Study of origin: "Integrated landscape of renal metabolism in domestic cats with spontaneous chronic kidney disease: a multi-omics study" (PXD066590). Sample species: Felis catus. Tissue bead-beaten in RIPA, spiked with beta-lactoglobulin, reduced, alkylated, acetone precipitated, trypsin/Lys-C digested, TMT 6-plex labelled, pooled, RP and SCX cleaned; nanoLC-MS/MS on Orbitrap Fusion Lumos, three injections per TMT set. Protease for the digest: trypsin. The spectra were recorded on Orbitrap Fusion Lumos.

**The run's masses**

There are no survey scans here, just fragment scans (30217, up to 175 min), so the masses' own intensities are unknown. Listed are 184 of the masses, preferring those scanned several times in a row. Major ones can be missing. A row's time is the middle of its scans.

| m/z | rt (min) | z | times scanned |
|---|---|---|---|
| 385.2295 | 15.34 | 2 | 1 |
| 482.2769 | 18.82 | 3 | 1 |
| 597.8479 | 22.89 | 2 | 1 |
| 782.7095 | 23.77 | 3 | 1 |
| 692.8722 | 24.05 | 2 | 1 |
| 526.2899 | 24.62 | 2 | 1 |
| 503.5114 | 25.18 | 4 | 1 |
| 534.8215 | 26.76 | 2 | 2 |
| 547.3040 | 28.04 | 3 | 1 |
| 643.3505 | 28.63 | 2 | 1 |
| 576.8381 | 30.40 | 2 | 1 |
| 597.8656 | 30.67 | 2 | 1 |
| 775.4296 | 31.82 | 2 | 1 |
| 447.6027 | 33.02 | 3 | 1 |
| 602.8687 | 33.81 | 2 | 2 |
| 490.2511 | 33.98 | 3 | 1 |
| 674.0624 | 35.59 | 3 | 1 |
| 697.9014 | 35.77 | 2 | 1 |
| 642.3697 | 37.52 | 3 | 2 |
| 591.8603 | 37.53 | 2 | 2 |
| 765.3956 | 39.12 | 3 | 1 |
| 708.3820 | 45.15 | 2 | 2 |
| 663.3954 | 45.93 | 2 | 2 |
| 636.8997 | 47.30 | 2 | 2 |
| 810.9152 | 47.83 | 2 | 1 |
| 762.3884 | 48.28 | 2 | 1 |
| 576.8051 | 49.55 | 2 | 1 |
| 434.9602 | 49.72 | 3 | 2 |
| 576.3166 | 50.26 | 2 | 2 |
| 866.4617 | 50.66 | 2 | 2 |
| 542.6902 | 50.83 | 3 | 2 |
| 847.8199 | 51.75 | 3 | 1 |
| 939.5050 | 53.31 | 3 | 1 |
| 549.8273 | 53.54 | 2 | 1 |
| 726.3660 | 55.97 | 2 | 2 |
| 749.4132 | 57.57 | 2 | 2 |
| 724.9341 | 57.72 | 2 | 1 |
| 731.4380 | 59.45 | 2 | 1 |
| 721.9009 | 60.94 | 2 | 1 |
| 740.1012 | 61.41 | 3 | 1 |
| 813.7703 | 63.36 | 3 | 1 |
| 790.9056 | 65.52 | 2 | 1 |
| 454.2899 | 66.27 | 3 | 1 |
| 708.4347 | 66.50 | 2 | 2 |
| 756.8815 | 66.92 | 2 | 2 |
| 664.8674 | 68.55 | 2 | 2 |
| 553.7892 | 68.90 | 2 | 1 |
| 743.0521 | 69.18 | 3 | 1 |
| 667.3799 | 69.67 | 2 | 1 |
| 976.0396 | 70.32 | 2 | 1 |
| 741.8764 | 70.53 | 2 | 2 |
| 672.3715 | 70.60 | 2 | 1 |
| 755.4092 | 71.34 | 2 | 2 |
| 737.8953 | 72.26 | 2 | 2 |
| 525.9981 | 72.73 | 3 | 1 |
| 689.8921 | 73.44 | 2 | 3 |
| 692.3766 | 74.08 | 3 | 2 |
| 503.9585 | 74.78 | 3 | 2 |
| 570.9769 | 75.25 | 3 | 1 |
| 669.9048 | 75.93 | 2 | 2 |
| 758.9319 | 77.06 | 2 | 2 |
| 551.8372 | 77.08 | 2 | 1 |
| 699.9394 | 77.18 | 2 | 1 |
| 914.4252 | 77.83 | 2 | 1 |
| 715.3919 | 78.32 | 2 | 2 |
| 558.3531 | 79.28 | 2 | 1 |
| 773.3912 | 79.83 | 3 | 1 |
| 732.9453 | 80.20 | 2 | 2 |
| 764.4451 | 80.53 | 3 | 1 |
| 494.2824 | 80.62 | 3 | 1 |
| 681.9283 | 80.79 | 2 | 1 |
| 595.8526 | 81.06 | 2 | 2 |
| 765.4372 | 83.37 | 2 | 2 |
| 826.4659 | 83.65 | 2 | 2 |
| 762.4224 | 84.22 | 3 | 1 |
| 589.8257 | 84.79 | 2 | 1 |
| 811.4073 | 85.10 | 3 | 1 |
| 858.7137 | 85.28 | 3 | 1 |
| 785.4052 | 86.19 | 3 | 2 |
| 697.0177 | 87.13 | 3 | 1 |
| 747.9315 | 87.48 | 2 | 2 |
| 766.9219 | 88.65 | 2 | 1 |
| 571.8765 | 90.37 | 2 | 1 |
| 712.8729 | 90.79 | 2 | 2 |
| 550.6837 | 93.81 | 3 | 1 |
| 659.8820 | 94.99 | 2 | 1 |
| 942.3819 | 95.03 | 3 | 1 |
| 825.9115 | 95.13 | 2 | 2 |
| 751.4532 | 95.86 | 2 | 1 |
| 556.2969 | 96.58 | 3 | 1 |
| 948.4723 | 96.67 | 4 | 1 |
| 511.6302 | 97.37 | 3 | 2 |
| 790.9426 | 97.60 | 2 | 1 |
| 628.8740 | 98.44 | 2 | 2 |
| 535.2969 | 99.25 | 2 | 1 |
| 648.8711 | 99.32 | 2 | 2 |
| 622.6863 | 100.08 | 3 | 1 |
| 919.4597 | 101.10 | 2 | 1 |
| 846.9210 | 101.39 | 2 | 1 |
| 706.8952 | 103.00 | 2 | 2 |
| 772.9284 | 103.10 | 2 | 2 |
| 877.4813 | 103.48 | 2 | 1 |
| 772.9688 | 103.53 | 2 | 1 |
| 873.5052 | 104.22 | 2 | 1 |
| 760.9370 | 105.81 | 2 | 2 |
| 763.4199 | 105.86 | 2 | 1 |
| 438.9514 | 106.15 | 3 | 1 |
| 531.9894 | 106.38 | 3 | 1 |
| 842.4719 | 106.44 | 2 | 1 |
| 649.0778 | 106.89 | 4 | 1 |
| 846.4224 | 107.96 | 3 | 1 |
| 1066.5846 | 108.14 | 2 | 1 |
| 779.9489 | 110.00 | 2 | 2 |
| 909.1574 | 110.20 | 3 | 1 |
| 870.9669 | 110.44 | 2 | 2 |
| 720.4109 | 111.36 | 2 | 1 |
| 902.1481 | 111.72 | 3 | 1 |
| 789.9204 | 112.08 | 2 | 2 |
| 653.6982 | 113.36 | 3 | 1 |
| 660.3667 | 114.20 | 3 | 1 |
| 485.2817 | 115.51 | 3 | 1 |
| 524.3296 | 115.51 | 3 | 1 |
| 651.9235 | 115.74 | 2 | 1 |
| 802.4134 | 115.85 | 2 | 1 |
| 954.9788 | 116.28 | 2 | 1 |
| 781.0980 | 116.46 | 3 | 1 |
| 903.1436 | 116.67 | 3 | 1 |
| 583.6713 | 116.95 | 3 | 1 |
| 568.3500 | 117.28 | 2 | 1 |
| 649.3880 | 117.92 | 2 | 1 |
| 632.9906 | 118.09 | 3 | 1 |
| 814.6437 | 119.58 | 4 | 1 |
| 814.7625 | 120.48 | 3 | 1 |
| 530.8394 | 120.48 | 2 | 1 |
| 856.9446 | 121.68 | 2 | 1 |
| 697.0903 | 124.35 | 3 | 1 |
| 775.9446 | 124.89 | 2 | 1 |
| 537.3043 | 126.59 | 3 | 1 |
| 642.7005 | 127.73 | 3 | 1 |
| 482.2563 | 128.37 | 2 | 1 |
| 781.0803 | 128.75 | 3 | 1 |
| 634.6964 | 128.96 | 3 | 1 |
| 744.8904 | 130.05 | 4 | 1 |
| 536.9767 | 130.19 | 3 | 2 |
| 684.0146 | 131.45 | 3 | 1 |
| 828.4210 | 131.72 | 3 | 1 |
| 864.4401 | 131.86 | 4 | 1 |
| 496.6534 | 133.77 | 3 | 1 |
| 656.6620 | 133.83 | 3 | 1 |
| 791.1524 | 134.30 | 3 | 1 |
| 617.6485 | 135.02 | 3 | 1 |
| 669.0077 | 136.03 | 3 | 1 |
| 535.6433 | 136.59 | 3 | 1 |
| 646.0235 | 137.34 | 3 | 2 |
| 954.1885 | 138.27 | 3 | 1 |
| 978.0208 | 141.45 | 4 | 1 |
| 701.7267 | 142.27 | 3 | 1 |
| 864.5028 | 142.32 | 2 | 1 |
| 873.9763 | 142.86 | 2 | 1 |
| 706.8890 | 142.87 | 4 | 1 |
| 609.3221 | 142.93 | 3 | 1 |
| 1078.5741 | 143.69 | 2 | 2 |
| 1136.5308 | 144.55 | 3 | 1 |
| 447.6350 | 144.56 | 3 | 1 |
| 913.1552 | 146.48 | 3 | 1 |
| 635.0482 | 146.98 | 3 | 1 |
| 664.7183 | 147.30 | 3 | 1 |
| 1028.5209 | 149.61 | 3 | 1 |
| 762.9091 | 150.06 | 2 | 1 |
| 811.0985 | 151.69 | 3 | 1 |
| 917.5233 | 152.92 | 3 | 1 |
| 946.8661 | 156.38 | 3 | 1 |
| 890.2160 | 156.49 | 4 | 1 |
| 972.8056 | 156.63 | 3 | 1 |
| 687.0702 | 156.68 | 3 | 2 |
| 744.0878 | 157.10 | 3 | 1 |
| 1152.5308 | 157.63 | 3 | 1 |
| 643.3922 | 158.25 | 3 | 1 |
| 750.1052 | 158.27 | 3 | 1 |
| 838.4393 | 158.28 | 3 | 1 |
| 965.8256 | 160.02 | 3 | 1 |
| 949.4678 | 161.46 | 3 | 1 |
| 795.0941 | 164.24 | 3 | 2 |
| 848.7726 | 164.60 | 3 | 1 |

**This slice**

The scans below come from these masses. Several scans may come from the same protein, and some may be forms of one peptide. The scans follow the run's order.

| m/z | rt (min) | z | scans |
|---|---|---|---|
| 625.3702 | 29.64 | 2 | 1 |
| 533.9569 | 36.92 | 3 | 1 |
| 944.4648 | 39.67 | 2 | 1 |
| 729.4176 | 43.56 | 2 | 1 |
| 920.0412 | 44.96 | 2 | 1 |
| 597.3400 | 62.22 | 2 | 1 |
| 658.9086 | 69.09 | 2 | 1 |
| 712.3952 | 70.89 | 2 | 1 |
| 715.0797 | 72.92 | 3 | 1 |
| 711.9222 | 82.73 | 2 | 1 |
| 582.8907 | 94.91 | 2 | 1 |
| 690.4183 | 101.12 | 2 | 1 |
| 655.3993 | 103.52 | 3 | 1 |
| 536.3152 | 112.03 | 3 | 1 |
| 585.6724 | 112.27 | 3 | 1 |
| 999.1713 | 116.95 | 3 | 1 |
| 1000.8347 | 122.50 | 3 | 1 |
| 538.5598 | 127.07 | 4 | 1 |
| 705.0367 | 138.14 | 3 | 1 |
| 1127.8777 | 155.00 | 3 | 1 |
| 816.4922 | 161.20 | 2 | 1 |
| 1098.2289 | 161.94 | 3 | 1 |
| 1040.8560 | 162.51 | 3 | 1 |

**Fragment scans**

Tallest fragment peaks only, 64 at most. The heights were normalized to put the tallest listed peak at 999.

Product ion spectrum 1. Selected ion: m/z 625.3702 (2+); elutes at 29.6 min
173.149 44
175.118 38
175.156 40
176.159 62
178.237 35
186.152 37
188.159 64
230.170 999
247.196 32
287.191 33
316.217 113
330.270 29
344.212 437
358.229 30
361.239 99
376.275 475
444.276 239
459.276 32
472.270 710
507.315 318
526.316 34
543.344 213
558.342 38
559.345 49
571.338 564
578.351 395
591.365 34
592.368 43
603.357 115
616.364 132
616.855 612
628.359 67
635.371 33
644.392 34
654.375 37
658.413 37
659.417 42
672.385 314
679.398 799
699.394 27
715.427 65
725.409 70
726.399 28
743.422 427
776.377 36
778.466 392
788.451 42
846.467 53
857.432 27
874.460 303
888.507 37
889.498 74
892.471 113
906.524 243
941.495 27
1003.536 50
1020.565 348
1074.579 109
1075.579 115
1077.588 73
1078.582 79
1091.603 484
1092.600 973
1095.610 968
Proposed peptide: [TMT6plex]-NQVTAMK[TMT6plex] [0.99]
What each peak is: 230.170: cleaved tag, 679.398: y4, 472.270: b2, 616.855: parent-NH3++, 571.338: b3, 376.275: y1, 344.212: b1, 743.422: b5, 578.351: y3, 778.466: y5, 507.315: y2, 672.385: b4, 874.460: b6, 906.524: y6, 444.276: a2, 543.344: a3, 616.364: parent-H2O++, 316.217: a1, 889.498: y6-NH3, 725.409: b5-H2O, 715.427: a5, 846.467: a6, 654.375: b4-H2O, 888.507: y6-H2O, 644.392: a4, 726.399: b5-NH3, 857.432: b6-NH3

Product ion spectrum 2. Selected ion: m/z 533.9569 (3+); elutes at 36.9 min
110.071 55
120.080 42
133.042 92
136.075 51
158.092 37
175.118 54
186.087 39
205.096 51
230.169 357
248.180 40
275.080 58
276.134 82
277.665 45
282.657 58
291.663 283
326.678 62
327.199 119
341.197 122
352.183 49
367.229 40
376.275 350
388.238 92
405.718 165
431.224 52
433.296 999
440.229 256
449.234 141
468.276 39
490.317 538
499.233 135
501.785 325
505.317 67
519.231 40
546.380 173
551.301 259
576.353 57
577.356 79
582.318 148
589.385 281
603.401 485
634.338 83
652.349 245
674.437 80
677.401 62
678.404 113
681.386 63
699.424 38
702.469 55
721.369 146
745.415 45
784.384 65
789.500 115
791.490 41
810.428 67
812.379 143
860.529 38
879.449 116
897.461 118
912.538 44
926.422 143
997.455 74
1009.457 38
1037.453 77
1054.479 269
Proposed peptide: [TMT6plex]-GTYTC[Carbamidomethyl]NAGIGK[TMT6plex] [0.99]
What each peak is: 433.296: y2, 603.401: y4, 230.169: cleaved tag, 376.275: y1, 1054.479: b8, 551.301: b3, 652.349: b4, 546.380: y3, 812.379: b5, 926.422: b6, 133.042: imm(C(cam)), 388.238: b2, 634.338: b4-H2O, 674.437: y5, 1037.453: b8-NH3, 997.455: b7, 784.384: a5, 275.080: int. C[Carbamidomethyl]N, 136.075: imm(Y), 186.087: int. NA, 158.092: int. NA-CO

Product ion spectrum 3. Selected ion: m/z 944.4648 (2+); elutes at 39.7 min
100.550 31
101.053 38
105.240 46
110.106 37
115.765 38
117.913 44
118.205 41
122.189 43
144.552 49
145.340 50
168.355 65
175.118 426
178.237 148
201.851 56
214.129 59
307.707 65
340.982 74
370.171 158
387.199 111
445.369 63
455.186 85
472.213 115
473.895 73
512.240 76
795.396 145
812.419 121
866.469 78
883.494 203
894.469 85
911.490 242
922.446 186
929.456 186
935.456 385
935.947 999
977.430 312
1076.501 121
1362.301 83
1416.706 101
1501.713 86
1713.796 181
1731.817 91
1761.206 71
Proposed peptide: RGEEVLQVPMSSTSPDR [0.90]
What each peak is: 935.947: parent-NH3++, 175.118: y1, 935.456: parent-H2O++, 977.430: y9, 911.490: b8, 883.494: a8, 1713.796: b16, 370.171: y3-NH3, 795.396: b7-NH3, 812.419: b7, 1076.501: y10, 472.213: b4, 387.199: y3, 1416.706: y13, 1731.817: y16, 1501.713: b14, 455.186: b4-NH3, 894.469: b8-NH3, 214.129: b2

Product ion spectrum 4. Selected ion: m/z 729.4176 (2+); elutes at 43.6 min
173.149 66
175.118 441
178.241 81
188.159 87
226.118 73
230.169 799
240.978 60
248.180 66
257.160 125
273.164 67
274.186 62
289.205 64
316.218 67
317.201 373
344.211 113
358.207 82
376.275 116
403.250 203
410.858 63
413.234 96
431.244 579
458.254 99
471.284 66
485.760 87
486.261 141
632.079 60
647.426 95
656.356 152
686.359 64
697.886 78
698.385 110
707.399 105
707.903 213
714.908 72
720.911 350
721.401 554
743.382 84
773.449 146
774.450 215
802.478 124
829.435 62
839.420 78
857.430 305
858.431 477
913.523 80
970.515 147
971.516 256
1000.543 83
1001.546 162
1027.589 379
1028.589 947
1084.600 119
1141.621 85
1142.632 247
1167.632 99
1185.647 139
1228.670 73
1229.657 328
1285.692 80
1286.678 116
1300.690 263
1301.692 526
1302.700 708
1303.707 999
Proposed peptide: [TMT6plex]-SNPQSNILTVR [0.99]
What each peak is: 230.169: cleaved tag, 431.244: b2, 175.118: y1, 1027.589: y9, 317.201: b1, 857.430: b6, 403.250: a2, 656.356: b4, 970.515: b7, 257.160: y2-NH3, 802.478: y7, 413.234: b2-H2O, 1141.621: y10, 743.382: b5, 358.207: y3-NH3, 839.420: b6-H2O, 289.205: a1, 274.186: y2, 829.435: a6

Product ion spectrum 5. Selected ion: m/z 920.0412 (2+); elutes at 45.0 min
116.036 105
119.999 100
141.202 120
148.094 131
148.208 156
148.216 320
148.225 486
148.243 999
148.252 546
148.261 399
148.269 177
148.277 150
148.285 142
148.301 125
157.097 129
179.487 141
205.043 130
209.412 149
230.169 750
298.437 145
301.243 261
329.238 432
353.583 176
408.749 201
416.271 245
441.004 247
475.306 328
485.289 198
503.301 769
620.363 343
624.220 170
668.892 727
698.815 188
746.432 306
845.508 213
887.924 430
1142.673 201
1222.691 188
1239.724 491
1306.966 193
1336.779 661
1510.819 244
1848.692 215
Proposed peptide: [TMT6plex]-VSSPPPTVVQQNK[TMT6plex] [0.99]
What each peak is: 503.301: b3, 230.169: cleaved tag, 668.892: y10++, 1336.779: y10, 1239.724: y9, 329.238: b1, 620.363: y9++, 475.306: a3, 746.432: y4, 301.243: a1, 416.271: b2, 845.508: y5, 1142.673: y8, 485.289: b3-H2O, 1222.691: y9-NH3

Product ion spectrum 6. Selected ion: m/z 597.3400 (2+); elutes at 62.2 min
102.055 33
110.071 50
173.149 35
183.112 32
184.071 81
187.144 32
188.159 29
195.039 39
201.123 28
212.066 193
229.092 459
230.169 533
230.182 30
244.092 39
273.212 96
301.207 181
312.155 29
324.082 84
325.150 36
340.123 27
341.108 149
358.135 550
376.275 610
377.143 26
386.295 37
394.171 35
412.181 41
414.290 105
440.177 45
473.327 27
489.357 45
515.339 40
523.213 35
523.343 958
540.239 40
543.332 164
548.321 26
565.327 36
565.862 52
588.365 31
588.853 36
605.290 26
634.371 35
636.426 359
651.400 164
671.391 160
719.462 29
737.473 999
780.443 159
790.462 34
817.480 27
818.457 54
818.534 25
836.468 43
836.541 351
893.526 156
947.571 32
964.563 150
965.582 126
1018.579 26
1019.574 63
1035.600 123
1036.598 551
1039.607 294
Proposed peptide: NNEVTLFK[TMT6plex] [0.99]
What each peak is: 737.473: y4, 523.343: y2, 376.275: y1, 358.135: b3, 230.169: cleaved tag, 229.092: b2, 636.426: y3, 836.541: y5, 212.066: b2-NH3, 341.108: b3-NH3, 965.582: y6, 440.177: b4-NH3, 540.239: b5-H2O, 244.092: int. NE, 102.055: imm(E), 947.571: y6-H2O, 183.112: int. VT-H2O, 719.462: y4-H2O, 201.123: int. VT, 340.123: b3-H2O, 818.534: y5-H2O

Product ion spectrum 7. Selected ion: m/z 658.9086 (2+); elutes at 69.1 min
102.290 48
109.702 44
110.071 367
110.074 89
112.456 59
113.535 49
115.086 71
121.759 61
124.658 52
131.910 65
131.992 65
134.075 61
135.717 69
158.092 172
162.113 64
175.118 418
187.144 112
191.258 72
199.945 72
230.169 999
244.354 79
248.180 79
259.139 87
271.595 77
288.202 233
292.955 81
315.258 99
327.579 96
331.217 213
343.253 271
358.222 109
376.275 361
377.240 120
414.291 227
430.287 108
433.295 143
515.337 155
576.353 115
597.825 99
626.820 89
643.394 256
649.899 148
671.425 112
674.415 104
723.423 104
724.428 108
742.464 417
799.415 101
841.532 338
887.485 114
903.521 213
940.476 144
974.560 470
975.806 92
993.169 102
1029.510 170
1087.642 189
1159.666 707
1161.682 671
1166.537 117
Proposed peptide: [TMT6plex]-LATQVVISTR [0.99]
What each peak is: 230.169: cleaved tag, 974.560: y9, 175.118: y1, 742.464: b5, 841.532: b6, 343.253: b1, 643.394: b4, 414.291: b2, 903.521: y8, 158.092: y1-NH3, 515.337: b3, 649.899: parent-H2O++, 674.415: y6, 315.258: a1, 259.139: y2-NH3

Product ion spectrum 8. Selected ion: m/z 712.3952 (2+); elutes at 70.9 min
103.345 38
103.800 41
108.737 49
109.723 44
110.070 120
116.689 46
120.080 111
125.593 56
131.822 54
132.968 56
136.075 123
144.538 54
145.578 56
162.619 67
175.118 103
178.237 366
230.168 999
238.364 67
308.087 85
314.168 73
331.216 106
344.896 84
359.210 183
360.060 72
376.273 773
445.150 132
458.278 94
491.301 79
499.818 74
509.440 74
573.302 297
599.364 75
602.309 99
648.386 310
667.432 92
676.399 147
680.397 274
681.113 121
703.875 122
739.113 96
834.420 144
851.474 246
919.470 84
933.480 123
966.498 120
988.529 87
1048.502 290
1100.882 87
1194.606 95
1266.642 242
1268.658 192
Proposed peptide: [TMT6plex]-EVDNFVDK[TMT6plex] [0.99]
What each peak is: 230.168: cleaved tag, 376.273: y1, 573.302: b3, 1048.502: b7, 851.474: y5, 359.210: b1, 834.420: b5, 933.480: b6, 703.875: parent-NH3++, 966.498: y6, 120.080: imm(F), 331.216: a1, 458.278: b2, 491.301: y2

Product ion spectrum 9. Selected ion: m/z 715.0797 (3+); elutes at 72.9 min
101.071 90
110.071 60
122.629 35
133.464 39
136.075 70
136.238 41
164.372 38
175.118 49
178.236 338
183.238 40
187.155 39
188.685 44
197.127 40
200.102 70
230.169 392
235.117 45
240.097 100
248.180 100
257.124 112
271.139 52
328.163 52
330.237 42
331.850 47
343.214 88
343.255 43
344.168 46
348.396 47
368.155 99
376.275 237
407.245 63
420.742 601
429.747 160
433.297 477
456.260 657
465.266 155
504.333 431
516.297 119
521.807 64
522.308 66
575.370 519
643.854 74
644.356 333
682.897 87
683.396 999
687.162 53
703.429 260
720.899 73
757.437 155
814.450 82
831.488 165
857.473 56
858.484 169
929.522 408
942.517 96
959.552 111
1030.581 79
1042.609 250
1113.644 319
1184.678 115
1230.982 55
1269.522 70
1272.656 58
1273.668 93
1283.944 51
Proposed peptide: [TMT6plex]-QSAQLTALAAQQQAAGK[TMT6plex] [0.99]
What each peak is: 575.370: y4, 433.297: y2, 504.333: y3, 929.522: b7, 230.169: cleaved tag, 644.356: b4, 1113.644: b9, 703.429: y5, 1042.609: b8, 376.275: y1, 858.484: b6, 831.488: y6, 757.437: b5, 516.297: b3, 1184.678: b10, 257.124: int. QQ, 959.552: y7, 942.517: y7-NH3, 101.071: imm(Q), 1030.581: y8, 200.102: int. AQ, 271.139: int. AAQ, 328.163: int. AQQ, 330.237: a1

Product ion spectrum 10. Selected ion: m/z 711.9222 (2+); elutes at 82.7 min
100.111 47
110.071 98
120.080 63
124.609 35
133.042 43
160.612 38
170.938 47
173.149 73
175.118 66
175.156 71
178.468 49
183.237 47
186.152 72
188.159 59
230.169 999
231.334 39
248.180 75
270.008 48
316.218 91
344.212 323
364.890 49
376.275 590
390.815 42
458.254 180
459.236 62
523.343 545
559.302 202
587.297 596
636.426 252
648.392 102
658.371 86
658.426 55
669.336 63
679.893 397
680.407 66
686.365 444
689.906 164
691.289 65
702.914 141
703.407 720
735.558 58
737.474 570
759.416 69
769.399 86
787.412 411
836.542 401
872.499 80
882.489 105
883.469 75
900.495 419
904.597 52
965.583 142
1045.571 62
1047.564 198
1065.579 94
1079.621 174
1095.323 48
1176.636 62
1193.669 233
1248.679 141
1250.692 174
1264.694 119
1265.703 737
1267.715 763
Compared with scan 6, this peptide measures about 229.16 Da heavier. Recurring here: that scan's y1, y2, y3, y4, y5 and y6. Shifted by that mass: scan 6's b2 to 458.254, b3 to 587.297.
Proposed peptide: [TMT6plex]-NNEVTLFK[TMT6plex] [0.99]
What each peak is: 230.169: cleaved tag, 703.407: parent-NH3++, 587.297: b3, 376.275: y1, 737.474: y4, 523.343: y2, 686.365: b4, 900.495: b6, 787.412: b5, 836.542: y5, 344.212: b1, 636.426: y3, 559.302: a3, 1047.564: b7, 458.254: b2, 1079.621: y7, 965.583: y6, 702.914: parent-H2O++, 882.489: b6-H2O, 316.218: a1, 658.371: a4, 769.399: b5-H2O, 872.499: a6, 883.469: b6-NH3, 759.416: a5, 669.336: b4-NH3, 120.080: imm(F)

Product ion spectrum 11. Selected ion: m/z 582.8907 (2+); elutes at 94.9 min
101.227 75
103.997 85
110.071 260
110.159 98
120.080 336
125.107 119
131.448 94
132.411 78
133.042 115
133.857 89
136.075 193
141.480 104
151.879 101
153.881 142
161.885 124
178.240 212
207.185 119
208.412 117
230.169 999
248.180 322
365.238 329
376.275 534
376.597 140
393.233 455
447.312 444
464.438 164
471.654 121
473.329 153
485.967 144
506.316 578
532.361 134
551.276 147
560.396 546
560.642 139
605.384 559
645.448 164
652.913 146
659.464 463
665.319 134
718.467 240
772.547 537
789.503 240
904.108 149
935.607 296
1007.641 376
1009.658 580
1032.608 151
Proposed peptide: unidentified

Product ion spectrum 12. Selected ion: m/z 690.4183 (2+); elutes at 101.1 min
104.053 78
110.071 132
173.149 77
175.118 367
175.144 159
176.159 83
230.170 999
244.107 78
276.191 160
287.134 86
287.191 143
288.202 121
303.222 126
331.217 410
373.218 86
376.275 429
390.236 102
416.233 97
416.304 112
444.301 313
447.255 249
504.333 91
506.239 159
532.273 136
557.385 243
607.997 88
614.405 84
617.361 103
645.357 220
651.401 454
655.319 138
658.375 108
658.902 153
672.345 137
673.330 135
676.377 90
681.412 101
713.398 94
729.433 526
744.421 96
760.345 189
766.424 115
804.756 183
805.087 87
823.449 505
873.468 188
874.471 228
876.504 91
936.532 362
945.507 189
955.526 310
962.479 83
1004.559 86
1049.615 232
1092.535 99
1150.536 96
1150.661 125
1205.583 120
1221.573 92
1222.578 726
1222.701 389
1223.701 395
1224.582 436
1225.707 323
Proposed peptide: [TMT6plex]-TIIGDFQK[TMT6plex] [0.99]
What each peak is: 230.170: cleaved tag, 729.433: b5, 823.449: y5, 651.401: y3, 376.275: y1, 331.217: b1, 936.532: y6, 444.301: b2, 557.385: b3, 1049.615: y7, 303.222: a1, 766.424: y4, 416.304: a2, 681.412: parent-H2O++, 876.504: b6, 504.333: y2, 1004.559: b7, 614.405: b4

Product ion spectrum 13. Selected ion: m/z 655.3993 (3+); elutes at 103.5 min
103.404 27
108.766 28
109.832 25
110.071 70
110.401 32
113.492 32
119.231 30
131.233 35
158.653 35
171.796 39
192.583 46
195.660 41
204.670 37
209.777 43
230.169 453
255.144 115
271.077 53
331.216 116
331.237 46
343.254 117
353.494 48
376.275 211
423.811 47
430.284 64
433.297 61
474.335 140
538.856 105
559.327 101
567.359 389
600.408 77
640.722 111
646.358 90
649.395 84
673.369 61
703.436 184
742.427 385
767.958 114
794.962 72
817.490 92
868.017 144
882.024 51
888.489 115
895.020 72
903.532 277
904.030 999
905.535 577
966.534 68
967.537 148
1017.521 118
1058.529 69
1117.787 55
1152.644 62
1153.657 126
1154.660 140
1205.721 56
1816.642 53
Proposed peptide: [TMT6plex]-TVESLEETLK[TMT6plex]K[TMT6plex] [0.99]
What each peak is: 230.169: cleaved tag, 376.275: y1, 703.436: y8++, 474.335: y4++, 1017.521: b7, 331.216: b1, 888.489: b6, 767.958: y9++, 538.856: y5++, 559.327: b3, 817.490: y10++, 646.358: b4, 649.395: parent-H2O+++, 794.962: b10++, 430.284: b2, 423.811: y3++

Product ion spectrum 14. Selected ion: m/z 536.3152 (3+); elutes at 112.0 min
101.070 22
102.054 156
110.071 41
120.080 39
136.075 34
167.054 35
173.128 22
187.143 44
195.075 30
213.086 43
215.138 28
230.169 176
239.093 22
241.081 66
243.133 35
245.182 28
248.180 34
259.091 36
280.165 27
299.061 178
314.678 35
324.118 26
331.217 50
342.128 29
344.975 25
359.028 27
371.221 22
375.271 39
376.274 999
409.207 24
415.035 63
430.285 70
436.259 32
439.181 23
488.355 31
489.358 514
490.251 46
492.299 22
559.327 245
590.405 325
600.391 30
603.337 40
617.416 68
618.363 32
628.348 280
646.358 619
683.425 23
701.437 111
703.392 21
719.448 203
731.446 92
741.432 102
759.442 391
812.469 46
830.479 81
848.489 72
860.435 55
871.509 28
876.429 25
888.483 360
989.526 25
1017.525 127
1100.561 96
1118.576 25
Compared with scan 13, this peptide measures about 357.25 Da lighter. Recurring here: scan 13's b1, b2, b3, b4, b6, b7 and y1. Moved by the same mass, divided by the ion's charge: that scan's y3++ to 245.182 (y2++ here).
Proposed peptide: [TMT6plex]-TVESLEETLK[TMT6plex] [0.99]
What each peak is: 376.274: y1, 646.358: b4, 489.358: y2, 759.442: b5, 888.483: b6, 590.405: y3, 628.348: b4-H2O, 559.327: b3, 719.448: y4, 230.169: cleaved tag, 102.054: imm(E), 1017.525: b7, 701.437: y4-H2O, 741.432: b5-H2O, 1100.561: b8-H2O, 731.446: a5, 830.479: y5-H2O, 848.489: y5, 430.285: b2, 241.081: int. EE-H2O, 331.217: b1, 187.143: int. TL-CO, 259.091: int. EE, 243.133: int. LE, 618.363: a4, 245.182: y2++, 215.138: int. TL, 989.526: a7, 1118.576: b8

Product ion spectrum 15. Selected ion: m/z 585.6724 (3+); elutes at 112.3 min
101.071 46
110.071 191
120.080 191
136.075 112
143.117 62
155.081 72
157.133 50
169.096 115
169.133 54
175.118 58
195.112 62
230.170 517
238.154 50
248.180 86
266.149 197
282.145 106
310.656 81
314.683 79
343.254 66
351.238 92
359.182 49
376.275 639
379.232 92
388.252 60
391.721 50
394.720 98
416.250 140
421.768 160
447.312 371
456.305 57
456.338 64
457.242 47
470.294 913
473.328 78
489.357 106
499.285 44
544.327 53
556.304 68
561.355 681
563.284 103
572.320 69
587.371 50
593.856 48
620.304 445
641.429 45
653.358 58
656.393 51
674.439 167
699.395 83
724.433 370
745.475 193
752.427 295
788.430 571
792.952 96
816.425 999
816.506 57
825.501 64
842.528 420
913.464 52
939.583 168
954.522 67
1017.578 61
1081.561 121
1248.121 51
Proposed peptide: [TMT6plex]-WM[Oxidation]GPVPPAINAK[TMT6plex] [0.99]
What each peak is: 816.425: b5, 470.294: y7++, 561.355: y3, 376.275: y1, 788.430: a5, 230.170: cleaved tag, 620.304: b3, 842.528: y6, 447.312: y2, 752.427: b5-CH4SO, 266.149: int. PPA, 745.475: y5, 939.583: y7, 674.439: y4, 421.768: y6++, 416.250: b1, 1081.561: b8, 169.096: int. PA, 563.284: b2, 379.232: int. PPAI, 155.081: int. GP, 556.304: b3-CH4SO, 825.501: y6-NH3, 195.112: int. PP, 388.252: a1, 653.358: b4-CH4SO, 544.327: y3-NH3, 499.285: b2-CH4SO

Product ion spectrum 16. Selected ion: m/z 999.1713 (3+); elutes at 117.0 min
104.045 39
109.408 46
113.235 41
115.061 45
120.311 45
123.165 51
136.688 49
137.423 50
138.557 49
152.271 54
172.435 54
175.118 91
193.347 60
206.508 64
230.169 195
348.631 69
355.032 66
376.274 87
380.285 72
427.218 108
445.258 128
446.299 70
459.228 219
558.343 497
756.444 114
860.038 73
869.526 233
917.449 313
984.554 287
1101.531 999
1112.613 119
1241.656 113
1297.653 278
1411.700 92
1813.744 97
Proposed peptide: [TMT6plex]-SQLPTLDQEGGTQNPVPSPGMSQELR [0.90]
What each peak is: 1101.531: y10, 558.343: b3, 917.449: y8, 984.554: b7, 1297.653: y12, 869.526: b6, 459.228: y8++, 230.169: cleaved tag, 445.258: b2, 1112.613: b8, 756.444: b5, 1241.656: b9, 427.218: int. PTLD, 1411.700: y13, 175.118: y1

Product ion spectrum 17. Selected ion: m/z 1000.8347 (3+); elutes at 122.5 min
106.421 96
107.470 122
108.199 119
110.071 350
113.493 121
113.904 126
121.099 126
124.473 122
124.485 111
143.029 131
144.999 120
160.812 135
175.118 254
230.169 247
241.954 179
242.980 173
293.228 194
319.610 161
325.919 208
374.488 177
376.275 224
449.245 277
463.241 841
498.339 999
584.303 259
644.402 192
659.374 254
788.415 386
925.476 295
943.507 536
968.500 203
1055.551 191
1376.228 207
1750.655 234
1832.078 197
Proposed peptide: [TMT6plex]-IQGMEHLENGPSVSVDYNTSDPLIR [0.90]
What each peak is: 498.339: y4, 463.241: b6++, 788.415: b5, 110.071: imm(H), 925.476: b6, 449.245: y8-H2O++, 584.303: b8++, 659.374: b4, 175.118: y1, 230.169: cleaved tag

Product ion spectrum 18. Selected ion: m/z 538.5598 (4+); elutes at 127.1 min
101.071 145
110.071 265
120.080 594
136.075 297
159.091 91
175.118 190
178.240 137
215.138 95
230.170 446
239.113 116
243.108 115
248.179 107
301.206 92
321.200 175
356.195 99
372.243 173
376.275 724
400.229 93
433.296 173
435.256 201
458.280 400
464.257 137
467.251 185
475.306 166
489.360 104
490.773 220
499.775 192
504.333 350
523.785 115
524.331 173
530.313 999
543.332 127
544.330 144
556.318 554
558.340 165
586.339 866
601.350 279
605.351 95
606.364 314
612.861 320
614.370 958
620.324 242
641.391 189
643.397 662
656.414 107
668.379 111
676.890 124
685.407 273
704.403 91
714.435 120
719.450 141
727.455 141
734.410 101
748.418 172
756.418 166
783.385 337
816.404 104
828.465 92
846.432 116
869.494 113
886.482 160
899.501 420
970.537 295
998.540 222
Proposed peptide: [TMT6plex]-IDQVNQLLELDHQK[TMT6plex] [0.99]
What each peak is: 586.339: b3, 376.275: y1, 556.318: y7++, 230.170: cleaved tag, 458.280: b2, 504.333: y2, 612.861: y8++, 685.407: b4, 110.071: imm(H), 998.540: y6, 490.773: y6-H2O++, 435.256: y5++, 499.775: y6++, 641.391: y3, 321.200: y3++, 756.418: y4, 558.340: a3, 101.071: imm(Q), 676.890: y9++, 668.379: b4-NH3, 356.195: int. NQL

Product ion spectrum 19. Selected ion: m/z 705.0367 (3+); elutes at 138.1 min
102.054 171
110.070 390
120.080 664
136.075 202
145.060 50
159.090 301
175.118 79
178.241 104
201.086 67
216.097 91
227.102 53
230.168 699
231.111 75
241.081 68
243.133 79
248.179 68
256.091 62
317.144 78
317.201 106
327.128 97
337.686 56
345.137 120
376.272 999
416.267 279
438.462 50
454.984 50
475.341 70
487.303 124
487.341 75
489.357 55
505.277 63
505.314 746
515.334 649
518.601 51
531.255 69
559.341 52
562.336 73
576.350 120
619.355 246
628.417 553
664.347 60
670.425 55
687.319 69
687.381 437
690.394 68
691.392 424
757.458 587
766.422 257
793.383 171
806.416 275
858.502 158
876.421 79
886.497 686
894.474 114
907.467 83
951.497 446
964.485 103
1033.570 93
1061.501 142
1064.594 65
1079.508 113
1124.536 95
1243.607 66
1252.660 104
Proposed peptide: [TMT6plex]-SVVIEEFN[Deamidated]GTDWEK[TMT6plex] via the M+1 peak [0.90]
What each peak is: 376.272: y1, 505.314: y2, 230.168: cleaved tag, 886.497: b6, 120.080: imm(F), 515.334: b3, 757.458: b5, 628.417: b4, 691.392: y3, 159.090: imm(W), 416.267: b2, 806.416: y4, 102.054: imm(E), 858.502: a6, 1061.501: y7-H2O, 487.303: y2-H2O, 1079.508: y7, 317.201: b1, 964.485: y6, 1033.570: b7, 907.467: y5, 243.133: int. IE, 487.341: a3, 531.255: y7-H2O++, 337.686: y3-NH3++

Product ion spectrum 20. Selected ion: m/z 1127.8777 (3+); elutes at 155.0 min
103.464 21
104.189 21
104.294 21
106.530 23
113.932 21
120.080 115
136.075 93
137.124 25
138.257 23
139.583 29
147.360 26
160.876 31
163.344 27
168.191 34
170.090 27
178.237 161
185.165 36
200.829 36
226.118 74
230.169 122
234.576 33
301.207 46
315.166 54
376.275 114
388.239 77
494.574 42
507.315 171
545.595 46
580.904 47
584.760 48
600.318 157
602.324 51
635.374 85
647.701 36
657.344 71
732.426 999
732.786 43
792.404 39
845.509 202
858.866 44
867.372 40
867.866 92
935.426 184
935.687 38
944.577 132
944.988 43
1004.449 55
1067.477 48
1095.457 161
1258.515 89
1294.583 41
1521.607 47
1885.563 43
Proposed peptide: [TMT6plex]-ASPDGYDC[Carbamidomethyl]YFDNVGGEFSNIVIPQMK[TMT6plex] [0.99]
What each peak is: 732.426: y4, 845.509: y5, 935.426: b7, 507.315: y2, 1095.457: b8, 600.318: b4, 944.577: y6, 230.169: cleaved tag, 120.080: imm(F), 376.275: y1, 136.075: imm(Y), 1258.515: b9, 635.374: y3, 388.239: b2, 226.118: int. PQ, 657.344: b5, 315.166: int. SNI, 301.207: b1

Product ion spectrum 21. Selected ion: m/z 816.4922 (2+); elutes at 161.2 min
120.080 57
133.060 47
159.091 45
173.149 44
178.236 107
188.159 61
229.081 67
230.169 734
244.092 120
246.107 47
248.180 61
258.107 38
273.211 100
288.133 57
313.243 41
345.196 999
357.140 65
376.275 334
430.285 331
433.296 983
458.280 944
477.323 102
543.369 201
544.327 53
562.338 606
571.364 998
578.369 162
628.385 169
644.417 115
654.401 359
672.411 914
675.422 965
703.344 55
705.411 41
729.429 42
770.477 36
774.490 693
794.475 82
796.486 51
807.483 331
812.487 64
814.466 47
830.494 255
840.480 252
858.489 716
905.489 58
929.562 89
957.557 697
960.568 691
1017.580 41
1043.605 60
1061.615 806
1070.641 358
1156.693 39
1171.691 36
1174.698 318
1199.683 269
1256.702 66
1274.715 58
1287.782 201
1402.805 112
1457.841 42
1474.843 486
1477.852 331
Proposed peptide: [TMT6plex]-DLLTWVLEGK[TMT6plex] [0.99]
What each peak is: 345.196: b1, 571.364: b3, 433.296: y2, 675.422: y4, 458.280: b2, 672.411: b4, 1061.615: y7, 230.169: cleaved tag, 858.489: b5, 957.557: b6, 774.490: y5, 960.568: y6, 562.338: y3, 654.401: b4-H2O, 1070.641: b7, 376.275: y1, 807.483: parent-H2O++, 430.285: a2, 1174.698: y8, 1199.683: b8, 830.494: a5, 840.480: b5-H2O, 543.369: a3, 1287.782: y9, 644.417: a4, 929.562: a6, 1256.702: b9, 1043.605: y7-H2O, 288.133: int. TW, 544.327: y3-H2O, 159.091: imm(W), 1156.693: y8-H2O, 1171.691: a8

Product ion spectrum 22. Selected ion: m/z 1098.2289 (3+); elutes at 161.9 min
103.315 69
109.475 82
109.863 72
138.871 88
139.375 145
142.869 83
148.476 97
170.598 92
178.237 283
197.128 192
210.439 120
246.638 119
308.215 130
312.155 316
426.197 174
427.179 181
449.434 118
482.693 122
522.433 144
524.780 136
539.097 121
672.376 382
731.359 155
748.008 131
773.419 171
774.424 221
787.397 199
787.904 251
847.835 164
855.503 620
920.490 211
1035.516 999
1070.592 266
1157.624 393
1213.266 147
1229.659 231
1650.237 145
Proposed peptide: [TMT6plex]-EELATFDPVDNIVFNMASGSAPTQLQLR [0.90]
What each peak is: 1035.516: b7, 855.503: y7, 1157.624: y11, 672.376: b4, 312.155: int. DPV, 1070.592: y10, 920.490: b6, 197.128: int. PV, 427.179: int. DPVD, 426.197: int. PVDN, 773.419: b5

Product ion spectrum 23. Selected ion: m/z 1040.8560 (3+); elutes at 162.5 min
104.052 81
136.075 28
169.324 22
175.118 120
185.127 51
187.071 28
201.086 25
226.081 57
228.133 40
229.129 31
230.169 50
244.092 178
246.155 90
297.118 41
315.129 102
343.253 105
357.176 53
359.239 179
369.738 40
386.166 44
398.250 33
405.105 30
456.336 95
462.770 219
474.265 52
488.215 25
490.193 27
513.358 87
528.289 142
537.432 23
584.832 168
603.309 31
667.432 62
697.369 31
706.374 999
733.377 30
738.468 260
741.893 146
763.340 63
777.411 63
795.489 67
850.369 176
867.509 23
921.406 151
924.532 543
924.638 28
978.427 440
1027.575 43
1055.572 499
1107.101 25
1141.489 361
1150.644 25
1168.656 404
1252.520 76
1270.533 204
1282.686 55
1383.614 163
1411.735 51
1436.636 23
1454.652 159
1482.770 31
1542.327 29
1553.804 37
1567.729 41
Proposed peptide: [TMT6plex]-ILGPGAGEMINEAALALEYGASC[Carbamidomethyl]EDIAR [0.99]
What each peak is: 924.532: b8, 1055.572: b9, 978.427: y9, 1168.656: b10, 1141.489: y10, 738.468: b6, 1270.533: y11, 359.239: y3, 244.092: int. NE, 850.369: y7, 1383.614: y12, 1454.652: y13, 921.406: y8, 175.118: y1, 343.253: b1, 315.129: int. NEA, 456.336: b2, 246.155: y2, 513.358: b3, 104.052: imm(M), 1252.520: y11-H2O, 795.489: b7, 763.340: y6, 667.432: b5, 226.081: int. NE-H2O, 1282.686: b11, 357.176: int. INE, 474.265: y4, 185.127: int. AL, 1411.735: b12, 230.169: cleaved tag, 386.166: int. NEAA, 1027.575: a9, 1567.729: y14, 297.118: int. NEA-H2O, 228.133: int. IN, 1553.804: b14, 229.129: y2-NH3, 603.309: y5, 1482.770: b13, 405.105: int. C[Carbamidomethyl]ED, 136.075: imm(Y), 187.071: int. GE, 201.086: int. EA, 488.215: int. EMIN, 1150.644: b10-H2O, 1436.636: y13-H2O

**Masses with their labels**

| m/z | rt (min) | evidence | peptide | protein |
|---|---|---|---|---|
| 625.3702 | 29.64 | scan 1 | [TMT6plex]-NQVTAMK[TMT6plex] | DLD |
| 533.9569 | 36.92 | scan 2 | [TMT6plex]-GTYTC[Carbamidomethyl]NAGIGK[TMT6plex] | PECAM1 |
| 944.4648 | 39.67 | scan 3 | RGEEVLQVPMSSTSPDR | A1BG |
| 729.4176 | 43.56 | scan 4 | [TMT6plex]-SNPQSNILTVR | PECAM1 |
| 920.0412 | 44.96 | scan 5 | [TMT6plex]-VSSPPPTVVQQNK[TMT6plex] | TNS1 |
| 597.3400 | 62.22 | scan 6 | NNEVTLFK[TMT6plex] | Flavin-containing monooxygenase (A0ABI7WA93) |
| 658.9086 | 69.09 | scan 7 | [TMT6plex]-LATQVVISTR | Flavin-containing monooxygenase (A0ABI7WA93) |
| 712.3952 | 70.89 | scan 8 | [TMT6plex]-EVDNFVDK[TMT6plex] | ARCN1 |
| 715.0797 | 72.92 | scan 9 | [TMT6plex]-QSAQLTALAAQQQAAGK[TMT6plex] | SYAP1 |
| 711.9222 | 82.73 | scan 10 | [TMT6plex]-NNEVTLFK[TMT6plex] | Flavin-containing monooxygenase (A0ABI7WA93) |
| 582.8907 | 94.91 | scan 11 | unassigned | - |
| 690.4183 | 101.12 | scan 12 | [TMT6plex]-TIIGDFQK[TMT6plex] | SYAP1 |
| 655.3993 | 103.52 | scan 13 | [TMT6plex]-TVESLEETLK[TMT6plex]K[TMT6plex] | PTGR1 |
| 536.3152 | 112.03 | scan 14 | [TMT6plex]-TVESLEETLK[TMT6plex] | PTGR1 |
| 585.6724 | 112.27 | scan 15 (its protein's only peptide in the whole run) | [TMT6plex]-WM[Oxidation]GPVPPAINAK[TMT6plex] | GSTK1 (rests on one peptide) |
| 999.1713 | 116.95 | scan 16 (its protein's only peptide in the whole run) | [TMT6plex]-SQLPTLDQEGGTQNPVPSPGMSQELR | YAP1 (rests on one peptide) |
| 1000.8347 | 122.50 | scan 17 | [TMT6plex]-IQGMEHLENGPSVSVDYNTSDPLIR | TNS1 |
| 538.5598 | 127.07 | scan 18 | [TMT6plex]-IDQVNQLLELDHQK[TMT6plex] | COPS2 |
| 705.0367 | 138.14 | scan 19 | [TMT6plex]-SVVIEEFN[Deamidated]GTDWEK[TMT6plex] via the M+1 peak | CENP-V/GFA domain-containing protein (A0ABI7ZC45) |
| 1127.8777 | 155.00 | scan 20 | [TMT6plex]-ASPDGYDC[Carbamidomethyl]YFDNVGGEFSNIVIPQMK[TMT6plex] | PTGR1 |
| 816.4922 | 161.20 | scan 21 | [TMT6plex]-DLLTWVLEGK[TMT6plex] | PTGR1 |
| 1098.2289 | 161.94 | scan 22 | [TMT6plex]-EELATFDPVDNIVFNMASGSAPTQLQLR | APOM |
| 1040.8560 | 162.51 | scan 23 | [TMT6plex]-ILGPGAGEMINEAALALEYGASC[Carbamidomethyl]EDIAR | DLD |

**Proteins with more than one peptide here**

- Scans 1 and 23: 2 peptides of Dihydrolipoyl dehydrogenase (DLD, A0ABI7X6D9). These scans cover residues 160-166 and 455-482 of its 509 residues.
- Scans 2 and 4: 2 peptides of Platelet endothelial cell adhesion molecule (PECAM1, A0ABI7ZV61). These scans cover residues 382-392 and 583-593 of its 764 residues.
- Scans 5 and 17: 2 peptides of Tensin 1 (TNS1, A0ABI7Y9K7). These scans cover residues 457-481 and 1669-1681 of its 1901 residues.
- Scans 6, 7 and 10: 2 peptides of Flavin-containing monooxygenase (LOC101086441, A0ABI7WA93). These scans cover residues 206-215 and 347-354 of its 532 residues.
- Scans 9 and 12: 2 peptides of BSD domain-containing protein (SYAP1, A0ABI7W1V5). These scans cover residues 105-112 and 234-250 of its 375 residues.
- Scans 13, 14, 20 and 21: 4 peptides of Prostaglandin reductase 1 (PTGR1, A0ABI7WHF4). These scans cover residues 202-238 and 293-302 of its 336 residues.